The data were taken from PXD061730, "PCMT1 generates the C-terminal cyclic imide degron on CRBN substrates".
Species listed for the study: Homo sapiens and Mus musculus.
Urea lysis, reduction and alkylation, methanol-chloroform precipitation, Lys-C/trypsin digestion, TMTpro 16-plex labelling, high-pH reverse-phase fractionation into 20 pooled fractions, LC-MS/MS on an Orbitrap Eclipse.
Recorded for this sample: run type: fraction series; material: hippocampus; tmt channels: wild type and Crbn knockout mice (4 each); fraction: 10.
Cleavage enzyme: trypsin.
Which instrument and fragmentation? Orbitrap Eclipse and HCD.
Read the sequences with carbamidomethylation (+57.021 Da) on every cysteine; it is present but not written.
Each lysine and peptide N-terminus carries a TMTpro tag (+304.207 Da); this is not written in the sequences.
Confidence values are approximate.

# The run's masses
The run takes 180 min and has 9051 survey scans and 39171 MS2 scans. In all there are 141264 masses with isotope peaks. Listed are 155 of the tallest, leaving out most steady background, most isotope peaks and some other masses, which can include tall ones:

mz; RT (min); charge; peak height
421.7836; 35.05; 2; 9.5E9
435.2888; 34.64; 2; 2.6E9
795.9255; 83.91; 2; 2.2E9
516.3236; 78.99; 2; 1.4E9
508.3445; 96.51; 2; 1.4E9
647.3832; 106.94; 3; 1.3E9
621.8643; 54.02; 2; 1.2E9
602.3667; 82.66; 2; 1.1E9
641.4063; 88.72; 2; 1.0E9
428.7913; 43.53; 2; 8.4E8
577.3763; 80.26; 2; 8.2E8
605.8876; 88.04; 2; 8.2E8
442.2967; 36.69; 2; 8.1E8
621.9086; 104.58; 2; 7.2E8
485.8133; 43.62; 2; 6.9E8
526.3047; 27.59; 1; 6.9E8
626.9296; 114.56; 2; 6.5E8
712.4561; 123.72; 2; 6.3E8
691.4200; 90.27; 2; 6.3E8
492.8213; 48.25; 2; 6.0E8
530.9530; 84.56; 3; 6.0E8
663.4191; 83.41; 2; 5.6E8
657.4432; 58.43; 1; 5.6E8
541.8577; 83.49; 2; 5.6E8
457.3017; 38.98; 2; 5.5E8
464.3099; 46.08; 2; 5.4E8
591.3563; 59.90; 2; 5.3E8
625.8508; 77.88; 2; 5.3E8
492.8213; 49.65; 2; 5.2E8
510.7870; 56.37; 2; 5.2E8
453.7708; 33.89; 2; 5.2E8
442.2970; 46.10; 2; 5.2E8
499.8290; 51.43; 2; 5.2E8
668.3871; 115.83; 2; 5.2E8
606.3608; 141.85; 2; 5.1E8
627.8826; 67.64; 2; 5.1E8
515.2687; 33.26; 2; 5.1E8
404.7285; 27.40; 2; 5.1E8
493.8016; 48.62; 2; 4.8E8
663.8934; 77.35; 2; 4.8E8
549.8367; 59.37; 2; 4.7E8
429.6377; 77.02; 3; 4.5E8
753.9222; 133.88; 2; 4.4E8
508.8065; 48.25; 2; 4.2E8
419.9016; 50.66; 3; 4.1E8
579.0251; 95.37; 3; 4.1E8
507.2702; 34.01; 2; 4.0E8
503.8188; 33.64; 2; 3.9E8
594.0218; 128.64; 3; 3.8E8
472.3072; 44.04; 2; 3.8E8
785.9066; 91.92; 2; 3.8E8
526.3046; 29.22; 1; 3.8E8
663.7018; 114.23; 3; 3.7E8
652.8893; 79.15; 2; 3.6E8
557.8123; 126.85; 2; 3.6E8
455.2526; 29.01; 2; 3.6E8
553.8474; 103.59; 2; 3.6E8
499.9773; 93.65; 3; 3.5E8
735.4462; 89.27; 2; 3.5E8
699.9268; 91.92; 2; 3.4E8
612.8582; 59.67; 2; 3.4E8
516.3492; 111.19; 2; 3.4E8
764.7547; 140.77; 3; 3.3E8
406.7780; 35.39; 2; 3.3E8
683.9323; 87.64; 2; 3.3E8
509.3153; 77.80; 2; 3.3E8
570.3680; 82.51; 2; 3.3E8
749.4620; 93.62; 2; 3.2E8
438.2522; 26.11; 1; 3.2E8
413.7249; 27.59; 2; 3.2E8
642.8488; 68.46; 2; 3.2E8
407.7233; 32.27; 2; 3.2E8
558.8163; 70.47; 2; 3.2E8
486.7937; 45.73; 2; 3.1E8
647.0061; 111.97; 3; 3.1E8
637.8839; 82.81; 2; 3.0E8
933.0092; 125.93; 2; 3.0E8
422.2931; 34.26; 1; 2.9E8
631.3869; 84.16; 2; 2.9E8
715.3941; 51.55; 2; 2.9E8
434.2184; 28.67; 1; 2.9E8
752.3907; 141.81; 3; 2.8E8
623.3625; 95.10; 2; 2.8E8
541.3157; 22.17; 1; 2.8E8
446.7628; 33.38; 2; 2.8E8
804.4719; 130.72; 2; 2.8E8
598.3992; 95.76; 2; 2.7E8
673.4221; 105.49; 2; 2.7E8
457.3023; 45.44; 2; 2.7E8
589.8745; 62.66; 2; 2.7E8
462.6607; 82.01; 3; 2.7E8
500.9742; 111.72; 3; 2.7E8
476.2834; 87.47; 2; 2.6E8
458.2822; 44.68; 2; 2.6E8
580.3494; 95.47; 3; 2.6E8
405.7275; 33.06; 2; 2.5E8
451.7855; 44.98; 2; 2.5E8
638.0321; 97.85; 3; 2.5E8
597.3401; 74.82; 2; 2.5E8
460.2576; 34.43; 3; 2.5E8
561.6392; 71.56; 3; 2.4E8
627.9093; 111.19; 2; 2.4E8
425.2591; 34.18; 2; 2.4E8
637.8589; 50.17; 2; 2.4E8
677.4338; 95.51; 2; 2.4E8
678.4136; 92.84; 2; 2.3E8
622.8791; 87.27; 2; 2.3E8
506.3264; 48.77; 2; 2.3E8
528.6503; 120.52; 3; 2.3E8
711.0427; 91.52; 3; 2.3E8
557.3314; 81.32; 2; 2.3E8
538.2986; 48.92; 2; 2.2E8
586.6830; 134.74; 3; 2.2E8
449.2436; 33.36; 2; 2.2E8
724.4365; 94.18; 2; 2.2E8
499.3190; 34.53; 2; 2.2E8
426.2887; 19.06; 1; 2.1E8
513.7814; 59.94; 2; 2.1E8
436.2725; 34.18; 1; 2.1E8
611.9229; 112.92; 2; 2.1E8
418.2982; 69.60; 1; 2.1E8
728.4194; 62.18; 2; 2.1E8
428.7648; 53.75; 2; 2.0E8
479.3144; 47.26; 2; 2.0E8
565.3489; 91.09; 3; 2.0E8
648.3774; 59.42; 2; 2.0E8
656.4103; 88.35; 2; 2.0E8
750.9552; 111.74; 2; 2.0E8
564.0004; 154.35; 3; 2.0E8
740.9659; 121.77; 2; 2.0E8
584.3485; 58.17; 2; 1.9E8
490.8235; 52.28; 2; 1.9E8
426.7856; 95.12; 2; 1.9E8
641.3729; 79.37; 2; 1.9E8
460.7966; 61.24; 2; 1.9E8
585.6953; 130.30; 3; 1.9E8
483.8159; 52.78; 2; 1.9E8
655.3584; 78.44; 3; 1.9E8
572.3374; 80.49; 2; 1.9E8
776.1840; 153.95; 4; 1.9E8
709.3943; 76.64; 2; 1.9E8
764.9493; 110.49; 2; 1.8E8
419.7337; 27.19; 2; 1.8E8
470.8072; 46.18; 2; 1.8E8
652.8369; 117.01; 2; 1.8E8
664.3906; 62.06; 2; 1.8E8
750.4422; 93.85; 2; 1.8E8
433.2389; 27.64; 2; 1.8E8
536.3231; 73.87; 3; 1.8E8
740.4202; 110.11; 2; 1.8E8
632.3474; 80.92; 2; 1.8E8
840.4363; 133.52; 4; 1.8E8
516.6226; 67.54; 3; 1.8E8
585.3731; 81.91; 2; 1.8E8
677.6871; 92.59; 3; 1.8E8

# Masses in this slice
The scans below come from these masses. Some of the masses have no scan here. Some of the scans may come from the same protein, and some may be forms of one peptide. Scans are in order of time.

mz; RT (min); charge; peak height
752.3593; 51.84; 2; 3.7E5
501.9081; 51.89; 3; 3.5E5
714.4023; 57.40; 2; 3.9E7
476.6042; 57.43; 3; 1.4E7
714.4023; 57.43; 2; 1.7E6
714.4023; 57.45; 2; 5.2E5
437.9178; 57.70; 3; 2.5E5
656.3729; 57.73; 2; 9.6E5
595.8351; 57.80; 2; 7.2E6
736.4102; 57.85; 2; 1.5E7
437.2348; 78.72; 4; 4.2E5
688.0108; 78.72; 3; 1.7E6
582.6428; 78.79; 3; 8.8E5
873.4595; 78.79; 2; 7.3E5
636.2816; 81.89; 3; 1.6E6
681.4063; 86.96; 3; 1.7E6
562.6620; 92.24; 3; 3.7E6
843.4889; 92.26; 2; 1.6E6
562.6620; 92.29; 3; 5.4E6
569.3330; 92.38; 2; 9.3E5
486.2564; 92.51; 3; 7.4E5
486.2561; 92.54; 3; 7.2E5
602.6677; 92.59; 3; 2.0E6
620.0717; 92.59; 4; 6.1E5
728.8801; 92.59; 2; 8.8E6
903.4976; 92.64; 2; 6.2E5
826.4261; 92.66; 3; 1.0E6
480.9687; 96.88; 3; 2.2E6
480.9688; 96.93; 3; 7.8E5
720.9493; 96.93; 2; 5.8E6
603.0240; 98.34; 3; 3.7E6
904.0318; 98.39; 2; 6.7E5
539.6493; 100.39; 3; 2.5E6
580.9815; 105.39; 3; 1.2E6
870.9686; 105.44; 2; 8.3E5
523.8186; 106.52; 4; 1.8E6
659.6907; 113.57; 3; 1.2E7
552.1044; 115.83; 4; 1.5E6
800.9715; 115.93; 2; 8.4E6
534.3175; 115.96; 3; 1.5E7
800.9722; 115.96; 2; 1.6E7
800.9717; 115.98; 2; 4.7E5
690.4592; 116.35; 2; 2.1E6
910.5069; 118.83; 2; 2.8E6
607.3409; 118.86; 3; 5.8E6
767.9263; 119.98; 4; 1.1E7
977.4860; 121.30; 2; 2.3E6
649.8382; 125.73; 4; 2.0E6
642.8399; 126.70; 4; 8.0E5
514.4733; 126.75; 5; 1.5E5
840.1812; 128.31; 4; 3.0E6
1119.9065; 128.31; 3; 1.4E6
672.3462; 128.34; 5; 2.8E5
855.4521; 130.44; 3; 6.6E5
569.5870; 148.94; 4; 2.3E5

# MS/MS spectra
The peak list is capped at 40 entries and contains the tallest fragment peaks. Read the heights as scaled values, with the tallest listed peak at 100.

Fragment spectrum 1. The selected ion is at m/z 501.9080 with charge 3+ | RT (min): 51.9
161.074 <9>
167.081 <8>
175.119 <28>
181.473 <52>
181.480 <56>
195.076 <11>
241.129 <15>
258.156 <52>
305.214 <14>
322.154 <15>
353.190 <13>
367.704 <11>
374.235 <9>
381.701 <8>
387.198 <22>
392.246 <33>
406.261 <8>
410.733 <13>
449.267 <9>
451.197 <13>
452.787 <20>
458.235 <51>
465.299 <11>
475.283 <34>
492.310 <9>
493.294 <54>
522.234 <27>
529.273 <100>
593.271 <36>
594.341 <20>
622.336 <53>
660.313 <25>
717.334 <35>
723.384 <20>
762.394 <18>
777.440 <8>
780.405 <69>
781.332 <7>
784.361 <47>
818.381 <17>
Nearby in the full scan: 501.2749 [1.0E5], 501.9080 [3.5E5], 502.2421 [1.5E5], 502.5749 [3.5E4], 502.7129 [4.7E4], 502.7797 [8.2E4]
Rank 1: STETGMAAEM(ox)R - near certain
Ion assignments:
- y(1), 175.119
- y(2)-CH4SO, 258.156
- cleaved tag, 305.214
- y(2), 322.154
- y(3)-CH4SO, 387.198
- b(1), 392.246
- y(3), 451.197
- y(4)-CH4SO, 458.235
- a(2), 465.299
- b(2)-H2O, 475.283
- b(2), 493.294
- y(4), 522.234
- y(5)-CH4SO, 529.273
- y(5), 593.271
- a(3), 594.341
- b(3), 622.336
- y(6)-CH4SO, 660.313
- y(7)-CH4SO, 717.334
- b(4), 723.384
- b(5)-H2O, 762.394
- b(5), 780.405
- y(7), 781.332
- y(8)-CH4SO, 818.381

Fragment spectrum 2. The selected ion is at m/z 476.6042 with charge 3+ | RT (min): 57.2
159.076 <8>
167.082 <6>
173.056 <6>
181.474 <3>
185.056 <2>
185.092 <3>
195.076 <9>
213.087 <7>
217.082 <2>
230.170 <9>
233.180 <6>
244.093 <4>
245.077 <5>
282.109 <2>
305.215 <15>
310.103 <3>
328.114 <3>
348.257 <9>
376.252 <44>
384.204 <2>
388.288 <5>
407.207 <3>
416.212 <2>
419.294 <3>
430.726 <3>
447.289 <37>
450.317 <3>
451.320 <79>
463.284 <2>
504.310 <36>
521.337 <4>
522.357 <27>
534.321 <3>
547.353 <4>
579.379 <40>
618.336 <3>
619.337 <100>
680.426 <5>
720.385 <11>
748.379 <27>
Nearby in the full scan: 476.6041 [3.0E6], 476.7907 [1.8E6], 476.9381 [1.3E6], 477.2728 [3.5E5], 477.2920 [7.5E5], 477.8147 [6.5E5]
Rank 1: AAGDETGAK - near certain
Ion assignments:
- int(TG), 159.076
- int(GD), 173.056
- int(DE-CO), 217.082
- int(AGD), 244.093
- int(DE), 245.077
- cleaved tag, 305.215
- a(1), 348.257
- b(1), 376.252
- a(2), 419.294
- b(2), 447.289
- y(1), 451.320
- b(3), 504.310
- y(2), 522.357
- y(3), 579.379
- b(4), 619.337
- y(4), 680.426
- a(5), 720.385
- b(5), 748.379

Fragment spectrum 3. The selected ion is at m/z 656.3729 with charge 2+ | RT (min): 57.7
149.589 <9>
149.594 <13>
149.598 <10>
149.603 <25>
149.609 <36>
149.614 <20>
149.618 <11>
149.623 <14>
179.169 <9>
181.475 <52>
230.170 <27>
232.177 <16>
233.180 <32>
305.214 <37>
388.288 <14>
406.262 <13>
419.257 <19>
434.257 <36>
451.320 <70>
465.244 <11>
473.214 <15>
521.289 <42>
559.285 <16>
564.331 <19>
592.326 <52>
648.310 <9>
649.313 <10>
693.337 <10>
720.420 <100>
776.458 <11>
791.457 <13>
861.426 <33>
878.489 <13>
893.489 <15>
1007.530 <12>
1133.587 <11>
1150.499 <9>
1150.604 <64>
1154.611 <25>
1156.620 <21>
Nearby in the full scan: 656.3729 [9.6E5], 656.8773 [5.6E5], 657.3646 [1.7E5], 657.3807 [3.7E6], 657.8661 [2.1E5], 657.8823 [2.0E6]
Rank 1: ESAPGDK - very likely
Ion assignments:
- cleaved tag, 305.214
- a(1), 406.262
- b(1), 434.257
- y(1), 451.320
- b(2), 521.289
- a(3), 564.331
- b(3), 592.326
- y(4), 720.420
- y(5), 791.457
- b(6), 861.426
- y(6), 878.489

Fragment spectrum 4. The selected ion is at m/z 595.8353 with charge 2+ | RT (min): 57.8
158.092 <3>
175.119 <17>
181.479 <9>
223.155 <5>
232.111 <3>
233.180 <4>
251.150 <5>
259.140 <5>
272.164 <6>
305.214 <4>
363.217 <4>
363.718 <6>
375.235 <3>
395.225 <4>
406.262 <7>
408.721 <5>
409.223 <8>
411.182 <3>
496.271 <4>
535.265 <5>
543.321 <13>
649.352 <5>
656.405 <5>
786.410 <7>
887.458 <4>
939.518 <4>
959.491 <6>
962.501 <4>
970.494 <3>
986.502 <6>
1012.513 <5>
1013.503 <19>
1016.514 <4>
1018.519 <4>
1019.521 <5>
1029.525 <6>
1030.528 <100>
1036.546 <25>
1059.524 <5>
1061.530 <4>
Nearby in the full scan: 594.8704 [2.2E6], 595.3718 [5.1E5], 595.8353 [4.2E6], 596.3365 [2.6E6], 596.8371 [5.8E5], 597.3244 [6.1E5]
Rank 1: THICVTR - near certain
Ion assignments:
- y(1)-NH3, 158.092
- y(1), 175.119
- y(2)-NH3, 259.140
- cleaved tag, 305.214
- y(3), 375.235
- b(1), 406.262
- b(4)++, 408.721
- y(4), 535.265
- b(2), 543.321
- b(3), 656.405

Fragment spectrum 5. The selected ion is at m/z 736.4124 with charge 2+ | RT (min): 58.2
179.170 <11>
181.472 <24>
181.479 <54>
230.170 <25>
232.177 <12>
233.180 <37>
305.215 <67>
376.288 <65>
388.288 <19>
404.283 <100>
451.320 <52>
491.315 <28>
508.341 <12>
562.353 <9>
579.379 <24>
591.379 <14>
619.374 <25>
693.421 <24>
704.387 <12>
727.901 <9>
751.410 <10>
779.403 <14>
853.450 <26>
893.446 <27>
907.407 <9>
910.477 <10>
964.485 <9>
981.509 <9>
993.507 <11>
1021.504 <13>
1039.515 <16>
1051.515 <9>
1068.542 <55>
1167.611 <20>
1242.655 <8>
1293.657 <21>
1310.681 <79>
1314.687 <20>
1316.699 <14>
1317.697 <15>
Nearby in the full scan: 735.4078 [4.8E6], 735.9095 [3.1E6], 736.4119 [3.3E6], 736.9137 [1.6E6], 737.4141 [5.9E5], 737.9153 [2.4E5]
Rank 1: VSQCNQK - near certain
Ion assignments:
- cleaved tag, 305.215
- a(1), 376.288
- b(1), 404.283
- y(1), 451.320
- b(2), 491.315
- y(2)-NH3, 562.353
- y(2), 579.379
- a(3), 591.379
- b(3), 619.374
- y(3), 693.421
- precursor-NH3++, 727.901
- a(4), 751.410
- b(4), 779.403
- y(4), 853.450
- b(5), 893.446
- y(5)-NH3, 964.485
- y(5), 981.509
- a(6), 993.507
- b(6), 1021.504
- y(6)-NH3, 1051.515
- y(6), 1068.542

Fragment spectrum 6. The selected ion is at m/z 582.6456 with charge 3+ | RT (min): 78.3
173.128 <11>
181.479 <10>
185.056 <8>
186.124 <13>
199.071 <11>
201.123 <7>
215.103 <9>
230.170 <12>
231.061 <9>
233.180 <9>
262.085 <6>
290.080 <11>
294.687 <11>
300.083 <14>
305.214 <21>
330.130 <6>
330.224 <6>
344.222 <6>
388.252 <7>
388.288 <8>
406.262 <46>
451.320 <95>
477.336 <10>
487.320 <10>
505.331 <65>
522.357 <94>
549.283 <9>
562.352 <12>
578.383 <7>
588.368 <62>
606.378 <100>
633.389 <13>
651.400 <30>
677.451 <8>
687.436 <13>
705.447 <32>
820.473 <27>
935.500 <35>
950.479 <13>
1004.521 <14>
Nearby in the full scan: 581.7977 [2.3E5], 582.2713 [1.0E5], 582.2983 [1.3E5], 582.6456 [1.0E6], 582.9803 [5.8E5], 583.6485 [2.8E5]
Rank 1: TVTVN(deam)DCEAK - near certain
Ion assignments:
- int(VT-CO), 173.128
- int(VT), 201.123
- int(VN(deam)), 215.103
- int(N(deam)D), 231.061
- int(CE-CO), 262.085
- int(CE), 290.080
- cleaved tag, 305.214
- int(VN(deam)D), 330.130
- b(1), 406.262
- y(1), 451.320
- a(2), 477.336
- b(2)-H2O, 487.320
- b(2), 505.331
- y(2), 522.357
- a(3), 578.383
- b(3)-H2O, 588.368
- b(3), 606.378
- y(3)-H2O, 633.389
- y(3), 651.400
- a(4), 677.451
- b(4)-H2O, 687.436
- b(4), 705.447
- b(5), 820.473
- b(6), 935.500

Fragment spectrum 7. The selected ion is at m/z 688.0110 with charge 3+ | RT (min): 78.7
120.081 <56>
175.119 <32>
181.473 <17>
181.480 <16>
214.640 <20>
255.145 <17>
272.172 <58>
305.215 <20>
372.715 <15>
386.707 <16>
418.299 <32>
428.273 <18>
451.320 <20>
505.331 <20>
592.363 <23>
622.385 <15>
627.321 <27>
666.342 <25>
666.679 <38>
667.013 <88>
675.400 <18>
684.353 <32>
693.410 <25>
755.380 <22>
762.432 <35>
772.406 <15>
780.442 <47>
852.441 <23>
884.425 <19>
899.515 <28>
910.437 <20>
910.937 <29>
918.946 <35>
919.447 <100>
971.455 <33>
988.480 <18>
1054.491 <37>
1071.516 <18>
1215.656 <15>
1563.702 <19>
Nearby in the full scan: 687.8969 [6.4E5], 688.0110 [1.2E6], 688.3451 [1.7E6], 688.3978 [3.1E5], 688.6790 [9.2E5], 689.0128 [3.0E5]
Rank 1: LSSTSFM(ox)SEQSERPR - near certain
Ion assignments:
- imm(F), 120.081
- y(1), 175.119
- y(3)++, 214.640
- y(2)-NH3, 255.145
- y(2), 272.172
- cleaved tag, 305.215
- y(6)++, 386.707
- b(1), 418.299
- y(3), 428.273
- b(2), 505.331
- b(3), 592.363
- y(5)-NH3, 627.321
- precursor-CH4SO+++, 666.679
- precursor-CH4SO+++ M+1, 667.013
- b(4)-H2O, 675.400
- b(4), 693.410
- y(6)-NH3, 755.380
- b(5)-H2O, 762.432
- y(6), 772.406
- b(5), 780.442
- y(7)-NH3, 884.425
- y(8)-NH3, 971.455
- y(8), 988.480
- y(9)-CH4SO, 1071.516

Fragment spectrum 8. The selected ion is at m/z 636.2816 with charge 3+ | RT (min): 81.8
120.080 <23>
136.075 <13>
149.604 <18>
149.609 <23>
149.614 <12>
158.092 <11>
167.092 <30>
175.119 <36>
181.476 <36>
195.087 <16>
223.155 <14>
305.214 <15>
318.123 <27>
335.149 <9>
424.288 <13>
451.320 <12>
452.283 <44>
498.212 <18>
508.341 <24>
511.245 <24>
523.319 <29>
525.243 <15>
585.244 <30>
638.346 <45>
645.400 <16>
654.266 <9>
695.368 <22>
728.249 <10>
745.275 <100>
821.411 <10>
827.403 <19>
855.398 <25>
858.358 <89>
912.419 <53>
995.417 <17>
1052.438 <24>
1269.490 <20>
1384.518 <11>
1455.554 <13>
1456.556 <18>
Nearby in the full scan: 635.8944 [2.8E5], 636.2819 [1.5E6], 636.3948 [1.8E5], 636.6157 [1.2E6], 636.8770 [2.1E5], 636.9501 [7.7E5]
Rank 1: FADGCGHLCSYCR - near certain
Ion assignments:
- imm(F), 120.080
- imm(Y), 136.075
- y(1)-NH3, 158.092
- int(GH-CO), 167.092
- y(1), 175.119
- int(GH), 195.087
- cleaved tag, 305.214
- y(2)-NH3, 318.123
- y(2), 335.149
- a(1), 424.288
- b(1), 452.283
- y(3), 498.212
- b(2), 523.319
- b(7)++, 525.243
- y(4), 585.244
- b(3), 638.346
- b(4), 695.368
- y(5)-NH3, 728.249
- y(5), 745.275
- a(5), 827.403
- b(5), 855.398
- y(6), 858.358
- b(6), 912.419
- y(7), 995.417
- y(8), 1052.438
- y(10), 1269.490
- y(11), 1384.518
- y(12), 1455.554
- y(12) M+1, 1456.556

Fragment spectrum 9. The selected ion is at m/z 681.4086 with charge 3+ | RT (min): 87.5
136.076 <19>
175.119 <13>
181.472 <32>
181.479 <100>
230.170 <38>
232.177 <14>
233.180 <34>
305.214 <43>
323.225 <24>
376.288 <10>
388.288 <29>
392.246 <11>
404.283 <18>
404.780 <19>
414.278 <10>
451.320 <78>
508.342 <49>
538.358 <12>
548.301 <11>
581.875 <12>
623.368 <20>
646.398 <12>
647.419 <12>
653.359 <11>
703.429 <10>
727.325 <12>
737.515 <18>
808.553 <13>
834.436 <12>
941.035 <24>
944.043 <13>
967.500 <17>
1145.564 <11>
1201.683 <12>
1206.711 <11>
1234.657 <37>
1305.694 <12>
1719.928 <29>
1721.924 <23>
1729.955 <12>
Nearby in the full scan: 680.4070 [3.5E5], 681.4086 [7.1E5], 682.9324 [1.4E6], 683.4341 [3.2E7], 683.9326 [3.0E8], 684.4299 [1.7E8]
Rank 1: KAPGLSEQN(deam)GK - near certain
Ion assignments:
- cleaved tag, 305.214
- b(2)++, 404.780
- y(1), 451.320
- y(2), 508.342
- b(5)++, 538.358
- b(6)++, 581.875
- y(3), 623.368
- b(7)++, 646.398
- b(1), 737.515
- b(2), 808.553
- y(6), 967.500
- y(9), 1234.657
- y(10), 1305.694

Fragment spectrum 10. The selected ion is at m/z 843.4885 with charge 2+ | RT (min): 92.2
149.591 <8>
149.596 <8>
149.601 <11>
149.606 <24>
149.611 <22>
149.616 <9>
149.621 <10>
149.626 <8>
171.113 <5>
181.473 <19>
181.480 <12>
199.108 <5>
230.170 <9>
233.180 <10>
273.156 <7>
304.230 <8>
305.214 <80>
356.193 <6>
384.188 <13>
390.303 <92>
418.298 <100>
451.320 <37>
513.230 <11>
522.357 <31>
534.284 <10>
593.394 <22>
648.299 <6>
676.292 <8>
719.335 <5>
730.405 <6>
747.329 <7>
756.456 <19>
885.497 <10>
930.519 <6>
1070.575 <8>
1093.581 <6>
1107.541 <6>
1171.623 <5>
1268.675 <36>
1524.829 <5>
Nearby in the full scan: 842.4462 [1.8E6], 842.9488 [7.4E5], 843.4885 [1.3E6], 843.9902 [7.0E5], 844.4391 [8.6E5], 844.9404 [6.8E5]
Rank 1: IPTGQEYAAK - near certain
Ion assignments:
- int(PT-CO), 171.113
- int(PT), 199.108
- cleaved tag, 305.214
- int(PTGQ), 384.188
- a(1), 390.303
- b(1), 418.298
- y(1), 451.320
- int(PTGQE), 513.230
- y(2), 522.357
- y(3), 593.394
- int(PTGQEY), 676.292
- y(4), 756.456
- y(5), 885.497
- b(6), 930.519
- y(7), 1070.575
- b(7), 1093.581
- y(8), 1171.623
- y(9), 1268.675

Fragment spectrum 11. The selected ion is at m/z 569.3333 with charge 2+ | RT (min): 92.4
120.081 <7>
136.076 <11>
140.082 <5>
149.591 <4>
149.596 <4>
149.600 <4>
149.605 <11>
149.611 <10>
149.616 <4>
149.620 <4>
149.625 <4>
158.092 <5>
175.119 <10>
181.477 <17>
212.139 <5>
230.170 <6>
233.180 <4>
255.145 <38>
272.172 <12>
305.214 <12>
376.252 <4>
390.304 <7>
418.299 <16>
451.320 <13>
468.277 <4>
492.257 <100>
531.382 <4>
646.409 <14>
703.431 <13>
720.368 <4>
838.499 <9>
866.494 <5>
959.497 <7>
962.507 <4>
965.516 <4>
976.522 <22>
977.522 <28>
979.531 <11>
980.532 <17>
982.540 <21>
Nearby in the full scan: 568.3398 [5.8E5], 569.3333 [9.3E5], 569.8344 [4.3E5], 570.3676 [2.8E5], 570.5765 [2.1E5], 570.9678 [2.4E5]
Rank 1: LDLGYPR - very likely; alternatively LLDGYPR - long shot
These differ by one swap of neighbours.
Ion assignments (top candidate):
- imm(Y), 136.076
- y(1)-NH3, 158.092
- y(1), 175.119
- y(2)-NH3, 255.145
- y(2), 272.172
- cleaved tag, 305.214
- a(1), 390.304
- b(1), 418.299
- y(4), 492.257
- b(3), 646.409
- b(4), 703.431
- y(6), 720.368
- a(5), 838.499
- b(5), 866.494

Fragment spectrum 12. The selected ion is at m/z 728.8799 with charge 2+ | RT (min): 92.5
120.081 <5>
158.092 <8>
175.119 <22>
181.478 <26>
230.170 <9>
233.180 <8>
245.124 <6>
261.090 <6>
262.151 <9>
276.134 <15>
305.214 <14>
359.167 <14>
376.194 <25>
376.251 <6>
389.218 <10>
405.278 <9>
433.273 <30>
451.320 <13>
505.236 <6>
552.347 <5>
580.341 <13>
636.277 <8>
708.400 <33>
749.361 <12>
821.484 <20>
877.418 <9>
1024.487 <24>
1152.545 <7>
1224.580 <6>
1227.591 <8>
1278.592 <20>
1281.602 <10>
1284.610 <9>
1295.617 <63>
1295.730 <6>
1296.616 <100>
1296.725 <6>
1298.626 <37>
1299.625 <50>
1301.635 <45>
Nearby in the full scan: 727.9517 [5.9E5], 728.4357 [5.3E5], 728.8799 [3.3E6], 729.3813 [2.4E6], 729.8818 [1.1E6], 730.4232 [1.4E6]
Rank 1: QFQLMENSR - near certain
Ion assignments:
- imm(F), 120.081
- y(1)-NH3, 158.092
- y(1), 175.119
- y(2)-NH3, 245.124
- y(2), 262.151
- cleaved tag, 305.214
- y(3)-NH3, 359.167
- y(3), 376.194
- int(FQL), 389.218
- a(1), 405.278
- b(1), 433.273
- y(4), 505.236
- a(2), 552.347
- b(2), 580.341
- y(5), 636.277
- b(3), 708.400
- y(6), 749.361
- b(4), 821.484
- y(7), 877.418
- y(8), 1024.487

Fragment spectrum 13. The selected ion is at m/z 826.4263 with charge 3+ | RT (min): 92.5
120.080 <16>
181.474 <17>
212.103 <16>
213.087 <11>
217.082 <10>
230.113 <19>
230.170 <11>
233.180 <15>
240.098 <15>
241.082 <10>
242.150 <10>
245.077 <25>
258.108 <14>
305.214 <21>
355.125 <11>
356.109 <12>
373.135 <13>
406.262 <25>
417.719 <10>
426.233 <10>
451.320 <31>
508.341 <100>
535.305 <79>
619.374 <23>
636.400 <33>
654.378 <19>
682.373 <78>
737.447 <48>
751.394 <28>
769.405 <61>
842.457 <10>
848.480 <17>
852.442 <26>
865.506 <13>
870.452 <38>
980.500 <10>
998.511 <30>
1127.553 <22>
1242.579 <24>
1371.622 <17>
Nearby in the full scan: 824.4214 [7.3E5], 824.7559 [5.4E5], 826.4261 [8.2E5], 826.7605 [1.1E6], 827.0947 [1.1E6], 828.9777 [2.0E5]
Rank 1: TEFSTQEDEQLQTQGK - near certain
Ion assignments:
- imm(F), 120.080
- int(TQ-H2O), 212.103
- int(ED-CO), 217.082
- int(TQ), 230.113
- int(QE-H2O), 240.098
- int(QL), 242.150
- int(ED), 245.077
- int(QE), 258.108
- cleaved tag, 305.214
- int(QED-H2O), 355.125
- int(QED), 373.135
- b(1), 406.262
- y(1), 451.320
- y(2), 508.341
- b(2), 535.305
- y(3)-NH3, 619.374
- y(3), 636.400
- a(3), 654.378
- b(3), 682.373
- y(4), 737.447
- b(4)-H2O, 751.394
- b(4), 769.405
- a(5), 842.457
- y(5)-NH3, 848.480
- b(5)-H2O, 852.442
- y(5), 865.506
- b(5), 870.452
- b(6)-H2O, 980.500
- b(6), 998.511
- b(7), 1127.553
- b(8), 1242.579
- b(9), 1371.622

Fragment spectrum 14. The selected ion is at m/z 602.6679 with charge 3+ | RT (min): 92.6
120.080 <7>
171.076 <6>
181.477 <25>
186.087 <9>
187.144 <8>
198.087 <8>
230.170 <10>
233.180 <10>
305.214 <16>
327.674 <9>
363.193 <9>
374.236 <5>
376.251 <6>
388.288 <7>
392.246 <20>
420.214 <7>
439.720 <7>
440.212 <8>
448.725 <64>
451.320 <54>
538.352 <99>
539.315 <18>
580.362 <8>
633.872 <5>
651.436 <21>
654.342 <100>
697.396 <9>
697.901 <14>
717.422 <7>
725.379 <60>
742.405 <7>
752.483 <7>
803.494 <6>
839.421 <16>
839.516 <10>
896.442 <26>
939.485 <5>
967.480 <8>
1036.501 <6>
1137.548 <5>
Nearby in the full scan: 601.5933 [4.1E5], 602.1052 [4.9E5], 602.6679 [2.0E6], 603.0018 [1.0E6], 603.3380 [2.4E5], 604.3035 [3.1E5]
Rank 1: SFDANGASTLSK - near certain
Ion assignments:
- imm(F), 120.080
- int(AN), 186.087
- cleaved tag, 305.214
- b(1), 392.246
- y(1), 451.320
- y(2), 538.352
- b(2), 539.315
- y(3), 651.436
- b(3), 654.342
- b(4), 725.379
- y(4), 752.483
- b(5), 839.421
- y(5), 839.516
- b(6), 896.442
- a(7), 939.485
- b(7), 967.480
- b(8)-H2O, 1036.501
- b(9)-H2O, 1137.548

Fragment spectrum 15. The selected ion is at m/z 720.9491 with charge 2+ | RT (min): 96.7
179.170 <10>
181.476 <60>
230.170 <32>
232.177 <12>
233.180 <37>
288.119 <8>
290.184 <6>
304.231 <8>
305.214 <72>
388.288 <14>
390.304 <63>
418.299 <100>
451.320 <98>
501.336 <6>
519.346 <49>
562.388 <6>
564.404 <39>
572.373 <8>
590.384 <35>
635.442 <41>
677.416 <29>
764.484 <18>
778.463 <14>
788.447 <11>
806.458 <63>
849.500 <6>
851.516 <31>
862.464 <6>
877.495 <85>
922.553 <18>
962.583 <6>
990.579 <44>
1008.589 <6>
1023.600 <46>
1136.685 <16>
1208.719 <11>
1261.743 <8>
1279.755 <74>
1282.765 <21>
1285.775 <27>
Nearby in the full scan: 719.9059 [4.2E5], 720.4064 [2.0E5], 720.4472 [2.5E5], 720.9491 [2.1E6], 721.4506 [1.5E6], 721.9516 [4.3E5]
Rank 1: ITASEALK - near certain
Ion assignments:
- int(ASE), 288.119
- cleaved tag, 305.214
- a(1), 390.304
- b(1), 418.299
- y(1), 451.320
- b(2)-H2O, 501.336
- b(2), 519.346
- a(3), 562.388
- y(2), 564.404
- b(3)-H2O, 572.373
- b(3), 590.384
- y(3), 635.442
- b(4), 677.416
- y(4), 764.484
- a(5), 778.463
- b(5)-H2O, 788.447
- b(5), 806.458
- a(6), 849.500
- y(5), 851.516
- b(6), 877.495
- y(6), 922.553
- a(7), 962.583
- b(7), 990.579
- y(7), 1023.600

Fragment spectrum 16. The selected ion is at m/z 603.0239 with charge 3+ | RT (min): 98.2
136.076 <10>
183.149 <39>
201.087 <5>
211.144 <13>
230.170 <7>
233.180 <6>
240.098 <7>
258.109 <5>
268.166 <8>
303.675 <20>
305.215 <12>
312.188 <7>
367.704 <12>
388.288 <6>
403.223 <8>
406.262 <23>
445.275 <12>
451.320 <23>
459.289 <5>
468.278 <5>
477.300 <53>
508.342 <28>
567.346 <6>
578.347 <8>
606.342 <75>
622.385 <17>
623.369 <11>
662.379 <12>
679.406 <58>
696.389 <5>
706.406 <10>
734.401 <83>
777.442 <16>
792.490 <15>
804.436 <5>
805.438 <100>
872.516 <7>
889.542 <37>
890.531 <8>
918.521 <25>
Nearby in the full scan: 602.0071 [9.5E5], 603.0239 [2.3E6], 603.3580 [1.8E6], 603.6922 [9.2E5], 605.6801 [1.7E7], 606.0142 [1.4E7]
Rank 1: TAEQALPLGNGK - near certain
Ion assignments:
- int(LP-CO), 183.149
- int(AE), 201.087
- int(LP), 211.144
- int(EQ-H2O), 240.098
- int(EQ), 258.109
- int(PLG), 268.166
- cleaved tag, 305.215
- b(1), 406.262
- y(6)++, 445.275
- y(1), 451.320
- b(2)-H2O, 459.289
- b(2), 477.300
- y(2), 508.342
- a(3), 578.347
- b(3), 606.342
- y(3), 622.385
- y(4)-NH3, 662.379
- y(4), 679.406
- a(4), 706.406
- b(4), 734.401
- a(5), 777.442
- y(5), 792.490
- b(5), 805.438
- y(6)-NH3, 872.516
- y(6), 889.542
- a(6), 890.531
- b(6), 918.521

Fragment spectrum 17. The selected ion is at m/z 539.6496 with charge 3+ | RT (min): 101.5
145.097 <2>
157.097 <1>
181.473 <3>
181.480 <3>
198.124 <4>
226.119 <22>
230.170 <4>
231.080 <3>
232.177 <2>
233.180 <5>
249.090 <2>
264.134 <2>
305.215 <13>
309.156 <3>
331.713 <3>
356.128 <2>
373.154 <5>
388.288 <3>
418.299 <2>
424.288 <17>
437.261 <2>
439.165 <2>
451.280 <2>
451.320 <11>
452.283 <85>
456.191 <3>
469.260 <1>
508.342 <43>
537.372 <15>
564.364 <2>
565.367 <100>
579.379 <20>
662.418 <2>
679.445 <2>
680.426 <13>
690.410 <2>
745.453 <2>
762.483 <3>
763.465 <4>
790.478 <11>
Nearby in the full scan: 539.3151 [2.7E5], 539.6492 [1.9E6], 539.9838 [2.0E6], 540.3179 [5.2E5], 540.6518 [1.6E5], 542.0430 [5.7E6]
Rank 1: FIPQM(ox)TAGK - near certain
Ion assignments:
- int(PQ-CO), 198.124
- int(PQ), 226.119
- int(M(ox)T-H2O), 231.080
- int(M(ox)T), 249.090
- cleaved tag, 305.215
- y(4)-H2O++, 331.713
- int(PQM(ox)), 373.154
- a(1), 424.288
- y(1), 451.320
- b(1), 452.283
- y(6)-H2O++, 469.260
- y(2), 508.342
- a(2), 537.372
- b(2), 565.367
- y(3), 579.379
- b(3), 662.418
- y(4), 680.426
- a(4), 762.483
- y(5)-CH4SO, 763.465
- b(4), 790.478

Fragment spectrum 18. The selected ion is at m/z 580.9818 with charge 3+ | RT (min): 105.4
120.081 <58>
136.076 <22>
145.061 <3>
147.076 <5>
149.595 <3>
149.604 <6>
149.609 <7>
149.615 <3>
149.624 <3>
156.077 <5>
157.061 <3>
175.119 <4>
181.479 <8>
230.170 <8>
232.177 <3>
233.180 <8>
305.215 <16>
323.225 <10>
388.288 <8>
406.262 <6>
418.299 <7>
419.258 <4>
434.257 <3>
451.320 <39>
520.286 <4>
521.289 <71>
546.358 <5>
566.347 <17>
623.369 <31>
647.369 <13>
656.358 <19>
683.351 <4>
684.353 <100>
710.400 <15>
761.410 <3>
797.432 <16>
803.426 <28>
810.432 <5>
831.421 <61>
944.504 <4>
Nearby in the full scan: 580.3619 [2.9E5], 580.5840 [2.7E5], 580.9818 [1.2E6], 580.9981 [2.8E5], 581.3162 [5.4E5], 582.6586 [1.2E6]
Rank 1: TDYFLSSGDK - near certain
Ion assignments:
- imm(F), 120.081
- imm(Y), 136.076
- int(SG), 145.061
- cleaved tag, 305.215
- b(1), 406.262
- y(1), 451.320
- y(7)-H2O++, 520.286
- b(2), 521.289
- y(2), 566.347
- y(3), 623.369
- a(3), 656.358
- b(3), 684.353
- y(4), 710.400
- y(5), 797.432
- a(4), 803.426
- b(4), 831.421
- b(5), 944.504

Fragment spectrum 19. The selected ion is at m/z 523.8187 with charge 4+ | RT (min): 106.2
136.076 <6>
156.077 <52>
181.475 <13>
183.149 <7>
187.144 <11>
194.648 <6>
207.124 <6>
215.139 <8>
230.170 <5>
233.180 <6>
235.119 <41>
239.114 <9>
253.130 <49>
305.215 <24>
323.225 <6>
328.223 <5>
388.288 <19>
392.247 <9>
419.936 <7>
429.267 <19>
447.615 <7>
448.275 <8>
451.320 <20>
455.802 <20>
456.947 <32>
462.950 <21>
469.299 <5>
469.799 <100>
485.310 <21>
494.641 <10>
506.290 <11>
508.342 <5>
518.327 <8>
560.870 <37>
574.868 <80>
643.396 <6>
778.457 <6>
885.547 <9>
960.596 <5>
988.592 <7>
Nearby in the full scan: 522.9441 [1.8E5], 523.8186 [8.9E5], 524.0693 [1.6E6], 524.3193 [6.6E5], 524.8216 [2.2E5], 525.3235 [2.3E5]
Rank 1: SNKPIHTIILNPH - near certain
Ion assignments:
- y(1), 156.077
- int(TI-CO), 187.144
- int(TI), 215.139
- y(2)-H2O, 235.119
- int(HT), 239.114
- y(2), 253.130
- cleaved tag, 305.215
- int(TII), 328.223
- b(1), 392.247
- b(6)+++, 429.267
- b(7)+++, 462.950
- b(3)++, 469.799
- b(2), 506.290
- b(4)++, 518.327
- b(5)++, 574.868
- b(6)++, 643.396

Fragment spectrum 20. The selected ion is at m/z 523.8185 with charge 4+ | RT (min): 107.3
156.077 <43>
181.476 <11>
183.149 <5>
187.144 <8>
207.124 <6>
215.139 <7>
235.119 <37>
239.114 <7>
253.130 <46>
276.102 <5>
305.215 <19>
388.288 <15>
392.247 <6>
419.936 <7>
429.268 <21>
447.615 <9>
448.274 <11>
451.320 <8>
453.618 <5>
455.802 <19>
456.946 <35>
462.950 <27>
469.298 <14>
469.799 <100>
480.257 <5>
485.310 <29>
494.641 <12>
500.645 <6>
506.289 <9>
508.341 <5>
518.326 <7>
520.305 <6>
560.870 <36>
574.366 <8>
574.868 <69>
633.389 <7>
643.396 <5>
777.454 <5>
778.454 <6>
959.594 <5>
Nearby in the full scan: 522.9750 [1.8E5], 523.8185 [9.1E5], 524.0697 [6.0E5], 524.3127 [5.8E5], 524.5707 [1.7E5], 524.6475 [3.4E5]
The same precursor as scan 19. Shared peaks include scan 19's b(3)++, b(4)++, b(5)++, b(6)++, b(6)+++, b(7)+++, y(1) and y(2).
Rank 1: SNKPIHTIILNPH - near certain
Ion assignments:
- y(1), 156.077
- int(TI-CO), 187.144
- int(TI), 215.139
- y(2)-H2O, 235.119
- int(HT), 239.114
- y(2), 253.130
- cleaved tag, 305.215
- b(1), 392.247
- b(6)+++, 429.268
- b(7)+++, 462.950
- b(3)++, 469.799
- y(4), 480.257
- b(8)+++, 500.645
- b(2), 506.289
- b(4)++, 518.326
- y(9)-H2O++, 520.305
- b(5)++, 574.868
- b(6)++, 643.396

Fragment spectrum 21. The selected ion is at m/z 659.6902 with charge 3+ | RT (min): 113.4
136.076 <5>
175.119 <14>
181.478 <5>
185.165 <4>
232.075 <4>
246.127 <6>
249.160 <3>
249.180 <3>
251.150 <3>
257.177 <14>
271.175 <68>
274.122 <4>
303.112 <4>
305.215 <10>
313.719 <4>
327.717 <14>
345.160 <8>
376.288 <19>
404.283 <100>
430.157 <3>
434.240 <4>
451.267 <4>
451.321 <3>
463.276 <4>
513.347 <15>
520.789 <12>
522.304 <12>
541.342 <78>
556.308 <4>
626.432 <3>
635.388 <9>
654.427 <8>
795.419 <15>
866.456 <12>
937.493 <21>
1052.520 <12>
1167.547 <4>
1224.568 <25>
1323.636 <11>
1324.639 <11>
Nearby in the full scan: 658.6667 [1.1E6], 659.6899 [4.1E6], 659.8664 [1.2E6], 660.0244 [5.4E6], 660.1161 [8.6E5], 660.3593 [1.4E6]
Rank 1: VHLVGDDAACIAYIR - near certain
Ion assignments:
- imm(Y), 136.076
- y(1), 175.119
- int(AC), 232.075
- int(CI-CO), 246.127
- int(HL), 251.150
- b(2)++, 271.175
- int(CI), 274.122
- int(AAC), 303.112
- cleaved tag, 305.215
- b(3)++, 327.717
- int(ACI), 345.160
- a(1), 376.288
- b(1), 404.283
- y(3)-NH3, 434.240
- y(3), 451.267
- b(6)++, 463.276
- a(2), 513.347
- b(7)++, 520.789
- y(4), 522.304
- b(2), 541.342
- b(8)++, 556.308
- a(3), 626.432
- y(5), 635.388
- b(3), 654.427
- y(6), 795.419
- y(7), 866.456
- y(8), 937.493
- y(9), 1052.520
- y(10), 1167.547
- y(11), 1224.568
- y(12), 1323.636
- y(12) M+1, 1324.639

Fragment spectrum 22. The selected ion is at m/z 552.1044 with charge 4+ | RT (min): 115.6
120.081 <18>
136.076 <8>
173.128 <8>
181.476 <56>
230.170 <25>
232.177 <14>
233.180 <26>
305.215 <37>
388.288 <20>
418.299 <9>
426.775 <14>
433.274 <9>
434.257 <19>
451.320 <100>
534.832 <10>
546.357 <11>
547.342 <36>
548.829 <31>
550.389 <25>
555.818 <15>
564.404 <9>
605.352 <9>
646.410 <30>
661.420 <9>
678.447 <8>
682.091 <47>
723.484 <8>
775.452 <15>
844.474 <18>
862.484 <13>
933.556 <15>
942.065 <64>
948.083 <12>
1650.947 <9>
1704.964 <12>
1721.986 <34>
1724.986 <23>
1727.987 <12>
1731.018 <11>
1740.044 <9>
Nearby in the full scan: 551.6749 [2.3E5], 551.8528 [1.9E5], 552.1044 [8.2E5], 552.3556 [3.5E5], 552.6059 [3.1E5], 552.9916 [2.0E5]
Rank 1: KDEEVLKK - near certain
Ion assignments:
- cleaved tag, 305.215
- b(2)++, 426.775
- y(1), 451.320
- b(4)++, 555.818
- b(5)++, 605.352

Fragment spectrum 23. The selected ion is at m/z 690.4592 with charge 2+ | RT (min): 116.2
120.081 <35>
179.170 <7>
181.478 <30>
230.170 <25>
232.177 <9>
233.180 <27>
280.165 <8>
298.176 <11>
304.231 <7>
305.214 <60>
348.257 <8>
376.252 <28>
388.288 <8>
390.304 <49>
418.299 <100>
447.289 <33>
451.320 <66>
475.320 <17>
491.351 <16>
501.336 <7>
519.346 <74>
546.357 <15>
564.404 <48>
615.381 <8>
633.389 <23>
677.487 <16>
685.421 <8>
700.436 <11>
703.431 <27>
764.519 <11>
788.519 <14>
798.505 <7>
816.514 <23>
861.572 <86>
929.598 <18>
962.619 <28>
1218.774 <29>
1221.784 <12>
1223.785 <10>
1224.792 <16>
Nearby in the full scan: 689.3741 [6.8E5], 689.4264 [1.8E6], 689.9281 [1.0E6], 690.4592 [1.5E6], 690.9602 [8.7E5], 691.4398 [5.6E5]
Rank 1: LTPSILK - very likely; alternatively LTPSLLK - long shot
The I/L forms fit the peaks equally well.
Ion assignments (top candidate):
- int(PSI-H2O), 280.165
- int(PSI), 298.176
- cleaved tag, 305.214
- a(1), 390.304
- b(1), 418.299
- y(1), 451.320
- a(2), 491.351
- b(2)-H2O, 501.336
- b(2), 519.346
- y(2), 564.404
- y(3), 677.487
- b(4)-H2O, 685.421
- b(4), 703.431
- y(4), 764.519
- a(5), 788.519
- b(5)-H2O, 798.505
- b(5), 816.514
- y(5), 861.572
- b(6), 929.598
- y(6), 962.619

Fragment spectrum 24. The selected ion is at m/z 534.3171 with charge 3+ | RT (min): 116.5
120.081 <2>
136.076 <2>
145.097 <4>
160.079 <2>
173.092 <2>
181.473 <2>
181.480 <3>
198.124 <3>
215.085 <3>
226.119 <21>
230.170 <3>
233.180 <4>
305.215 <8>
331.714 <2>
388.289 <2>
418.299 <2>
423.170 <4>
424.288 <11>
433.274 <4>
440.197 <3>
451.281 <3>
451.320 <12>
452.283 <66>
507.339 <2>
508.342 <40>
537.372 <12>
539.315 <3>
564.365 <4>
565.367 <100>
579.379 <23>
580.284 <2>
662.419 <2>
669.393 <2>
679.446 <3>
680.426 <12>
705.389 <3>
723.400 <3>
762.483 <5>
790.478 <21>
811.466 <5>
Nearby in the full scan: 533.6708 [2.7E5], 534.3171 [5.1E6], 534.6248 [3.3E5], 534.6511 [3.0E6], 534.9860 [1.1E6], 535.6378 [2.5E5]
Compared with scan 17, this peptide measures about 16.00 Da lighter. Shared peaks include scan 17's b(1), b(2), b(3), b(4), y(1), y(2), y(3) and y(4).
Rank 1: FIPQMTAGK - near certain
Ion assignments:
- imm(F), 120.081
- int(TA-CO), 145.097
- int(TA), 173.092
- int(PQ-CO), 198.124
- int(PQ), 226.119
- cleaved tag, 305.215
- y(4)-H2O++, 331.714
- a(1), 424.288
- y(1), 451.320
- b(1), 452.283
- y(2), 508.342
- a(2), 537.372
- b(2), 565.367
- y(3), 579.379
- b(3), 662.419
- y(4), 680.426
- a(4), 762.483
- b(4), 790.478
- y(5), 811.466

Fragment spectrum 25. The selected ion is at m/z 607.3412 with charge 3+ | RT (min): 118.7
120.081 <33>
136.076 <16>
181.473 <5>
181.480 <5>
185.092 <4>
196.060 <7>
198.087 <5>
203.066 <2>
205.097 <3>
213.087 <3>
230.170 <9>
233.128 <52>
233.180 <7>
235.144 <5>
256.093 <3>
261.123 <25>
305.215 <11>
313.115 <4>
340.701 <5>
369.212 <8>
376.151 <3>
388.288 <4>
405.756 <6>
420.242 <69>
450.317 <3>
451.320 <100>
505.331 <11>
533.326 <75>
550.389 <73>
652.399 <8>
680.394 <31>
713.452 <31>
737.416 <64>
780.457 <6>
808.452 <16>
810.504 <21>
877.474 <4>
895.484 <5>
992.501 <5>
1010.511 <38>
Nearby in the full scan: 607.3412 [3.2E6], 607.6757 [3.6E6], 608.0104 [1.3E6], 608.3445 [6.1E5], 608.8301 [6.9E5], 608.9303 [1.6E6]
Rank 1: DIFGASDPYVK - near certain
Ion assignments:
- imm(F), 120.081
- imm(Y), 136.076
- int(DP-CO), 185.092
- int(SD), 203.066
- int(FG), 205.097
- int(DP), 213.087
- int(PY-CO), 233.128
- int(PY), 261.123
- cleaved tag, 305.215
- int(DPY), 376.151
- y(4)++, 405.756
- b(1), 420.242
- y(1), 451.320
- a(2), 505.331
- b(2), 533.326
- y(2), 550.389
- a(3), 652.399
- b(3), 680.394
- y(3), 713.452
- b(4), 737.416
- a(5), 780.457
- b(5), 808.452
- y(4), 810.504
- b(6)-H2O, 877.474
- b(6), 895.484
- b(7)-H2O, 992.501
- b(7), 1010.511

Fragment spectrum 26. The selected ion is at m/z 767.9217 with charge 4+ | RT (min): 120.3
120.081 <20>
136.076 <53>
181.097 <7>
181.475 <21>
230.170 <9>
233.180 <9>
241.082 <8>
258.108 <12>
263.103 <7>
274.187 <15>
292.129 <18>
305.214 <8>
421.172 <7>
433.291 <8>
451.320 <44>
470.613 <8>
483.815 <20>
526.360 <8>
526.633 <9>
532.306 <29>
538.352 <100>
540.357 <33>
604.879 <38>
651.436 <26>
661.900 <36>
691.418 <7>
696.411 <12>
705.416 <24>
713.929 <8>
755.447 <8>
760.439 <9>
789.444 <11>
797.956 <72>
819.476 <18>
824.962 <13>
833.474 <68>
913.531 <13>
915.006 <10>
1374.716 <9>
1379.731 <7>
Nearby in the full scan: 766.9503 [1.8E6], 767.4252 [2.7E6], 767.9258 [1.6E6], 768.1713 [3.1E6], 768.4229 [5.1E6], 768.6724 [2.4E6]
Rank 1: unknown

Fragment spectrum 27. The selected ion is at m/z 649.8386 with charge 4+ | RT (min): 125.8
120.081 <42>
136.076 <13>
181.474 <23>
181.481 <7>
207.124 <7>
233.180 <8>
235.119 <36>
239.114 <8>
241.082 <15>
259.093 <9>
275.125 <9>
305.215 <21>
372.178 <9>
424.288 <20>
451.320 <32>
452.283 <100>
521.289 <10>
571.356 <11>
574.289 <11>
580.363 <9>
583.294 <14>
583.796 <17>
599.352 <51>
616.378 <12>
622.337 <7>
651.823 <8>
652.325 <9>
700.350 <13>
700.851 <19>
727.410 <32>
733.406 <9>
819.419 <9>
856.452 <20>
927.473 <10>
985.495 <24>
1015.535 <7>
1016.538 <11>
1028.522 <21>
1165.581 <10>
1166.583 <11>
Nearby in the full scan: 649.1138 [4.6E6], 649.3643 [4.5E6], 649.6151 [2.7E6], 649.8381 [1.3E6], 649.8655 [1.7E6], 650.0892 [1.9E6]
Rank 1: FFQEEVIPHHTEW(diox)EK - very likely
Ion assignments:
- imm(F), 120.081
- int(PH-CO), 207.124
- int(PH), 235.119
- int(HT), 239.114
- int(EE-H2O), 241.082
- int(EE), 259.093
- int(HH), 275.125
- cleaved tag, 305.215
- int(PHH), 372.178
- a(1), 424.288
- y(1), 451.320
- b(1), 452.283
- a(2), 571.356
- y(6)-H2O++, 574.289
- y(2), 580.363
- y(6)++, 583.294
- y(6)++ M+1, 583.796
- b(2), 599.352
- y(7)++, 651.823
- y(7)++ M+1, 652.325
- y(8)++, 700.350
- y(8)++ M+1, 700.851
- b(3), 727.410
- b(4), 856.452
- y(4), 927.473
- b(5), 985.495
- y(5), 1028.522
- y(6), 1165.581
- y(6) M+1, 1166.583

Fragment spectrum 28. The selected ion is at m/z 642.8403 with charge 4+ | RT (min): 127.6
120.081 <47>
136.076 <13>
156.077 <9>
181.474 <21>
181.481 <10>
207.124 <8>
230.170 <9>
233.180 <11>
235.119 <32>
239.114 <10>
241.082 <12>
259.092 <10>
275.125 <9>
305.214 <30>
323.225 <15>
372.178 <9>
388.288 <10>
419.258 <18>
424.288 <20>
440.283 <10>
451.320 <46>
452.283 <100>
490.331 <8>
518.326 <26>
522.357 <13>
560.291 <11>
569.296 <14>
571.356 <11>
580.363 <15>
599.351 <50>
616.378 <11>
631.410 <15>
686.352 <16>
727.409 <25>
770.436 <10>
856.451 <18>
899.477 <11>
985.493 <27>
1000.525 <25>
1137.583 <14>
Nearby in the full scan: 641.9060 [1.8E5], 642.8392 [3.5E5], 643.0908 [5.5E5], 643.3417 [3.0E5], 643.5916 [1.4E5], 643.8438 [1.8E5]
Compared with scan 27, this peptide measures about 27.99 Da lighter. The peaks in common include scan 27's b(1), b(2), b(3), b(4), b(5), y(1) and y(2). Moved by the same mass, divided by the ion's charge: scan 27's y(4) to 899.477, y(5) to 1000.525, y(6) to 1137.583, y(6)++ to 569.296, y(8)++ to 686.352.
Rank 1: FFQEEVIPHHTEW(kyn)EK - very likely
Ion assignments:
- imm(F), 120.081
- int(PH-CO), 207.124
- int(PH), 235.119
- int(HT), 239.114
- int(EE-H2O), 241.082
- int(EE), 259.092
- int(HH), 275.125
- cleaved tag, 305.214
- int(PHH), 372.178
- a(1), 424.288
- y(1), 451.320
- b(1), 452.283
- y(6)-H2O++, 560.291
- y(6)++, 569.296
- a(2), 571.356
- y(2), 580.363
- b(2), 599.351
- y(8)++, 686.352
- b(3), 727.409
- y(3), 770.436
- b(4), 856.451
- y(4), 899.477
- b(5), 985.493
- y(5), 1000.525
- y(6), 1137.583

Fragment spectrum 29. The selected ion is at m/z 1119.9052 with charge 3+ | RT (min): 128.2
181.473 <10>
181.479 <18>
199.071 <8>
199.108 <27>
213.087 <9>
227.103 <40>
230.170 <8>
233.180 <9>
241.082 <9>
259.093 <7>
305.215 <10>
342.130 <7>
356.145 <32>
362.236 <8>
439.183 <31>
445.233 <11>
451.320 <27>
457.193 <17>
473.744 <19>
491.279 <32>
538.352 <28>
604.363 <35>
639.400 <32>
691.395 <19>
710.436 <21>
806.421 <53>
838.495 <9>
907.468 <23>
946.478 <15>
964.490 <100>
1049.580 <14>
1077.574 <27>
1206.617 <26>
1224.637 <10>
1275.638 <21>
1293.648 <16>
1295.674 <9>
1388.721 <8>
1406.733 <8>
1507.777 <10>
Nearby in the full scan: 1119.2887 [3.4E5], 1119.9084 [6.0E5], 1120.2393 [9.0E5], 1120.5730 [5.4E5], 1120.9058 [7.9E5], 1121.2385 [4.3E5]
Rank 1: GELSDTGIESLTPEETVAGAEEQATSK - near certain
Ion assignments:
- int(TP), 199.108
- int(PE), 227.103
- int(EE-H2O), 241.082
- int(EE), 259.093
- cleaved tag, 305.215
- int(PEE), 356.145
- b(1), 362.236
- y(1), 451.320
- int(TPEE), 457.193
- b(2), 491.279
- y(2), 538.352
- b(3), 604.363
- y(3), 639.400
- b(4), 691.395
- y(4), 710.436
- b(5), 806.421
- y(5), 838.495
- b(6), 907.468
- b(7)-H2O, 946.478
- b(7), 964.490
- a(8), 1049.580
- b(8), 1077.574
- b(9), 1206.617
- y(9), 1224.637
- b(10)-H2O, 1275.638
- b(10), 1293.648
- y(10), 1295.674
- b(11)-H2O, 1388.721
- b(11), 1406.733
- b(12), 1507.777

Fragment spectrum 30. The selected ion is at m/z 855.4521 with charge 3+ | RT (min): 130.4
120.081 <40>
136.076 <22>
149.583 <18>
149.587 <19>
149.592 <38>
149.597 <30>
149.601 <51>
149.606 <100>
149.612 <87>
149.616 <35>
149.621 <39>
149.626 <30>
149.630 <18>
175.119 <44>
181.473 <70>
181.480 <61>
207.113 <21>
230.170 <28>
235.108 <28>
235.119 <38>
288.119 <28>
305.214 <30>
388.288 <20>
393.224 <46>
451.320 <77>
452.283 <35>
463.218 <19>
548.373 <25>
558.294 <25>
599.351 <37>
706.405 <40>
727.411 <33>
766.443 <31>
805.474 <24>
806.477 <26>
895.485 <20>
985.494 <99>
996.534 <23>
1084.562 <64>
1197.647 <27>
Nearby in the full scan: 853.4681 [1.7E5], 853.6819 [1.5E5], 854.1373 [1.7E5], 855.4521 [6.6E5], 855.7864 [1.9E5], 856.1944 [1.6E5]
Against scan 28, the neutral mass is about 4.00 Da lighter. Shared peaks include scan 28's b(1), b(2), b(3), b(5) and y(1). Moved by the same mass: scan 28's y(3) to 766.443, y(4) to 895.485, y(5) to 996.534.
Rank 1: FFQEEVIPHHTEWEK - near certain
Ion assignments:
- imm(F), 120.081
- cleaved tag, 305.214
- y(1), 451.320
- b(1), 452.283
- y(6)-H2O++, 558.294
- b(2), 599.351
- b(3), 727.411
- y(3), 766.443
- y(4), 895.485
- b(5), 985.494
- y(5), 996.534
- b(6), 1084.562
- b(7), 1197.647

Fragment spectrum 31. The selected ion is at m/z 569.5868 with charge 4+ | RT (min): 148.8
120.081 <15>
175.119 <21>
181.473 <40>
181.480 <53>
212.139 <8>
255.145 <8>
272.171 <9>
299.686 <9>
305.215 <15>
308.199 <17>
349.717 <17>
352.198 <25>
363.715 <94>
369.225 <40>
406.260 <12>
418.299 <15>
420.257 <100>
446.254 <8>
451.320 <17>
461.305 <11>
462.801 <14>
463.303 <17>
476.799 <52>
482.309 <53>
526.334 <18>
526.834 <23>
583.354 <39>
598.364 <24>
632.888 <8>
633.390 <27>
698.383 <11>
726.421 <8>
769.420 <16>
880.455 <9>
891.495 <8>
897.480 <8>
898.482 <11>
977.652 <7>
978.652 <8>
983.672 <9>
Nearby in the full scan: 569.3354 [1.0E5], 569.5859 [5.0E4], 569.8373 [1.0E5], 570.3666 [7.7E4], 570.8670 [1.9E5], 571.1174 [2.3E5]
Rank 1: VGHQLIVNVLQATDLPPR at M+1 - near certain
Ion assignments:
- y(1), 175.119
- y(2)-NH3, 255.145
- y(2), 272.171
- b(3)++, 299.686
- cleaved tag, 305.215
- int(LPP), 308.199
- y(3)-NH3, 352.198
- b(4)++, 363.715
- y(3), 369.225
- b(5)++, 420.257
- b(2), 461.305
- b(6)++, 476.799
- y(4), 482.309
- b(7)++, 526.334
- b(7)++ M+1, 526.834
- b(8)++, 583.354
- b(3), 598.364
- b(9)++, 632.888
- b(9)++ M+1, 633.390
- y(6), 698.383
- b(4), 726.421
- y(7), 769.420
- y(8)-NH3, 880.455
- y(8), 897.480
- y(8) M+1, 898.482

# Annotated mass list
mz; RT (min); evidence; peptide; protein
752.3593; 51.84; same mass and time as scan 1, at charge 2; STETGMAAEM(ox)R; Rims1
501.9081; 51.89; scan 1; STETGMAAEM(ox)R; Rims1
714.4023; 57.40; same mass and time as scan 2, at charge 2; AAGDETGAK; Rps3a
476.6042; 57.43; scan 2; AAGDETGAK; Rps3a
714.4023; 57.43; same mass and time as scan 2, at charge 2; AAGDETGAK; Rps3a
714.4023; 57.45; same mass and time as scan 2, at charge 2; AAGDETGAK; Rps3a
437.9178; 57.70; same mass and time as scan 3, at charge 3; ESAPGDK; Wac
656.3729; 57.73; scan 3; ESAPGDK; Wac
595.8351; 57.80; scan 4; THICVTR; Acadl
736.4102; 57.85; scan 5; VSQCNQK; Rasa3
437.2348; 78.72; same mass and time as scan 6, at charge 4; TVTVN(deam)DCEAK; Slc6a11
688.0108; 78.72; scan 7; LSSTSFM(ox)SEQSERPR; Rims1
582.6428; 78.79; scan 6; TVTVN(deam)DCEAK; Slc6a11
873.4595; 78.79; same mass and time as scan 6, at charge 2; TVTVN(deam)DCEAK; Slc6a11
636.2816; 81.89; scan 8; FADGCGHLCSYCR; Rims1
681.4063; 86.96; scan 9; KAPGLSEQN(deam)GK; Rims1
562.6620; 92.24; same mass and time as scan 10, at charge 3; IPTGQEYAAK; Camk2d
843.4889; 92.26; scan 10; IPTGQEYAAK; Camk2d
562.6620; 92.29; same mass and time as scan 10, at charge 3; IPTGQEYAAK; Camk2d
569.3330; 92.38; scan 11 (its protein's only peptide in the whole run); LDLGYPR; Stx1a (rests on one peptide)
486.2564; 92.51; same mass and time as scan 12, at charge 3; QFQLMENSR; Pakap (or a close relative)
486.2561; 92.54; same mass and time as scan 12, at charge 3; QFQLMENSR; Pakap (or a close relative)
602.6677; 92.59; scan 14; SFDANGASTLSK; Wac
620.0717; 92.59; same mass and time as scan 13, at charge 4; TEFSTQEDEQLQTQGK; Phyhd1
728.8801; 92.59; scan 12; QFQLMENSR; Pakap (or a close relative)
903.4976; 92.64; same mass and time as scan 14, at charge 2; SFDANGASTLSK; Wac
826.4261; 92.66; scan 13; TEFSTQEDEQLQTQGK; Phyhd1
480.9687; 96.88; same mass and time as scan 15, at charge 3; ITASEALK; Camk2d
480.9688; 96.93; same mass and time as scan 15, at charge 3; ITASEALK; Camk2d
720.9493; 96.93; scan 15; ITASEALK; Camk2d
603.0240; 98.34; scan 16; TAEQALPLGNGK; Slc6a11
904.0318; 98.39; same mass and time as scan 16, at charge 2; TAEQALPLGNGK; Slc6a11
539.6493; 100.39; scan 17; FIPQM(ox)TAGK; Acadl
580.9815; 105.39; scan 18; TDYFLSSGDK; Phyhd1
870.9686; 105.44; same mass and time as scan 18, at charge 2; TDYFLSSGDK; Phyhd1
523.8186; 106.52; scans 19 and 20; SNKPIHTIILNPH; Camk2d
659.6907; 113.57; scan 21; VHLVGDDAACIAYIR; Camk2d
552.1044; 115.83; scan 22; KDEEVLKK; Ddx39b (or a close relative)
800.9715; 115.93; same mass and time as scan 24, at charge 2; FIPQMTAGK; Acadl
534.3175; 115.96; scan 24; FIPQMTAGK; Acadl
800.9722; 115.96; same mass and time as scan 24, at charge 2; FIPQMTAGK; Acadl
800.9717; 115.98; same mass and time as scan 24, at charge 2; FIPQMTAGK; Acadl
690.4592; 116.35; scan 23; LTPSILK; Clvs1
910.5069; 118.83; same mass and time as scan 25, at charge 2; DIFGASDPYVK; Nedd4l
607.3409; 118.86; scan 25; DIFGASDPYVK; Nedd4l
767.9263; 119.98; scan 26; unknown; -
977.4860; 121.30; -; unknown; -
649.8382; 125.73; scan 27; FFQEEVIPHHTEW(diox)EK; Acadl
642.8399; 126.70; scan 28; FFQEEVIPHHTEW(kyn)EK; Acadl
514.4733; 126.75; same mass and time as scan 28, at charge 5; FFQEEVIPHHTEW(kyn)EK; Acadl
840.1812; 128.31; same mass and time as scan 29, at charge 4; GELSDTGIESLTPEETVAGAEEQATSK; Phactr2
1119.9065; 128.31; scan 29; GELSDTGIESLTPEETVAGAEEQATSK; Phactr2
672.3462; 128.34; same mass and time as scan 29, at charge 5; GELSDTGIESLTPEETVAGAEEQATSK; Phactr2
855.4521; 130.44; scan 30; FFQEEVIPHHTEWEK; Acadl
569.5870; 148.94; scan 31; VGHQLIVNVLQATDLPPR at M+1; Rims1

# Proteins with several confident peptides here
- Scans 1, 7, 8, 9 and 31: 5 peptides of Regulating synaptic membrane exocytosis protein 1 (Rims1, Q99NE5). These scans cover residues 147-159, 295-305, 590-607, 1130-1144 and 1240-1250 of its 1463 residues.
- Scans 3 and 14: 2 peptides of WW domain-containing adapter protein with coiled-coil (Wac, Q924H7). These scans cover residues 279-290 and 307-313 of its 646 residues.
- Scans 4, 17, 24, 27, 28 and 30: 3 peptides of Long-chain specific acyl-CoA dehydrogenase, mitochondrial (Acadl, P51174). These scans cover residues 67-81, 157-165 and 339-345 of its 430 residues.
- Scans 6 and 16: 2 peptides of Sodium- and chloride-dependent GABA transporter 3 (Slc6a11, P31650). These scans cover residues 2-13 and 601-610 of its 627 residues.
- Scans 10, 15, 19, 20 and 21: 4 peptides of Calcium/calmodulin-dependent protein kinase type II subunit delta (Camk2d, Q6PHZ2). These scans cover residues 34-43, 261-268 and 406-433 of its 499 residues.
- Scans 13 and 18: 2 peptides of Phytanoyl-CoA dioxygenase domain-containing protein 1 (Phyhd1, Q9DB26). These scans cover residues 51-76 of its 291 residues.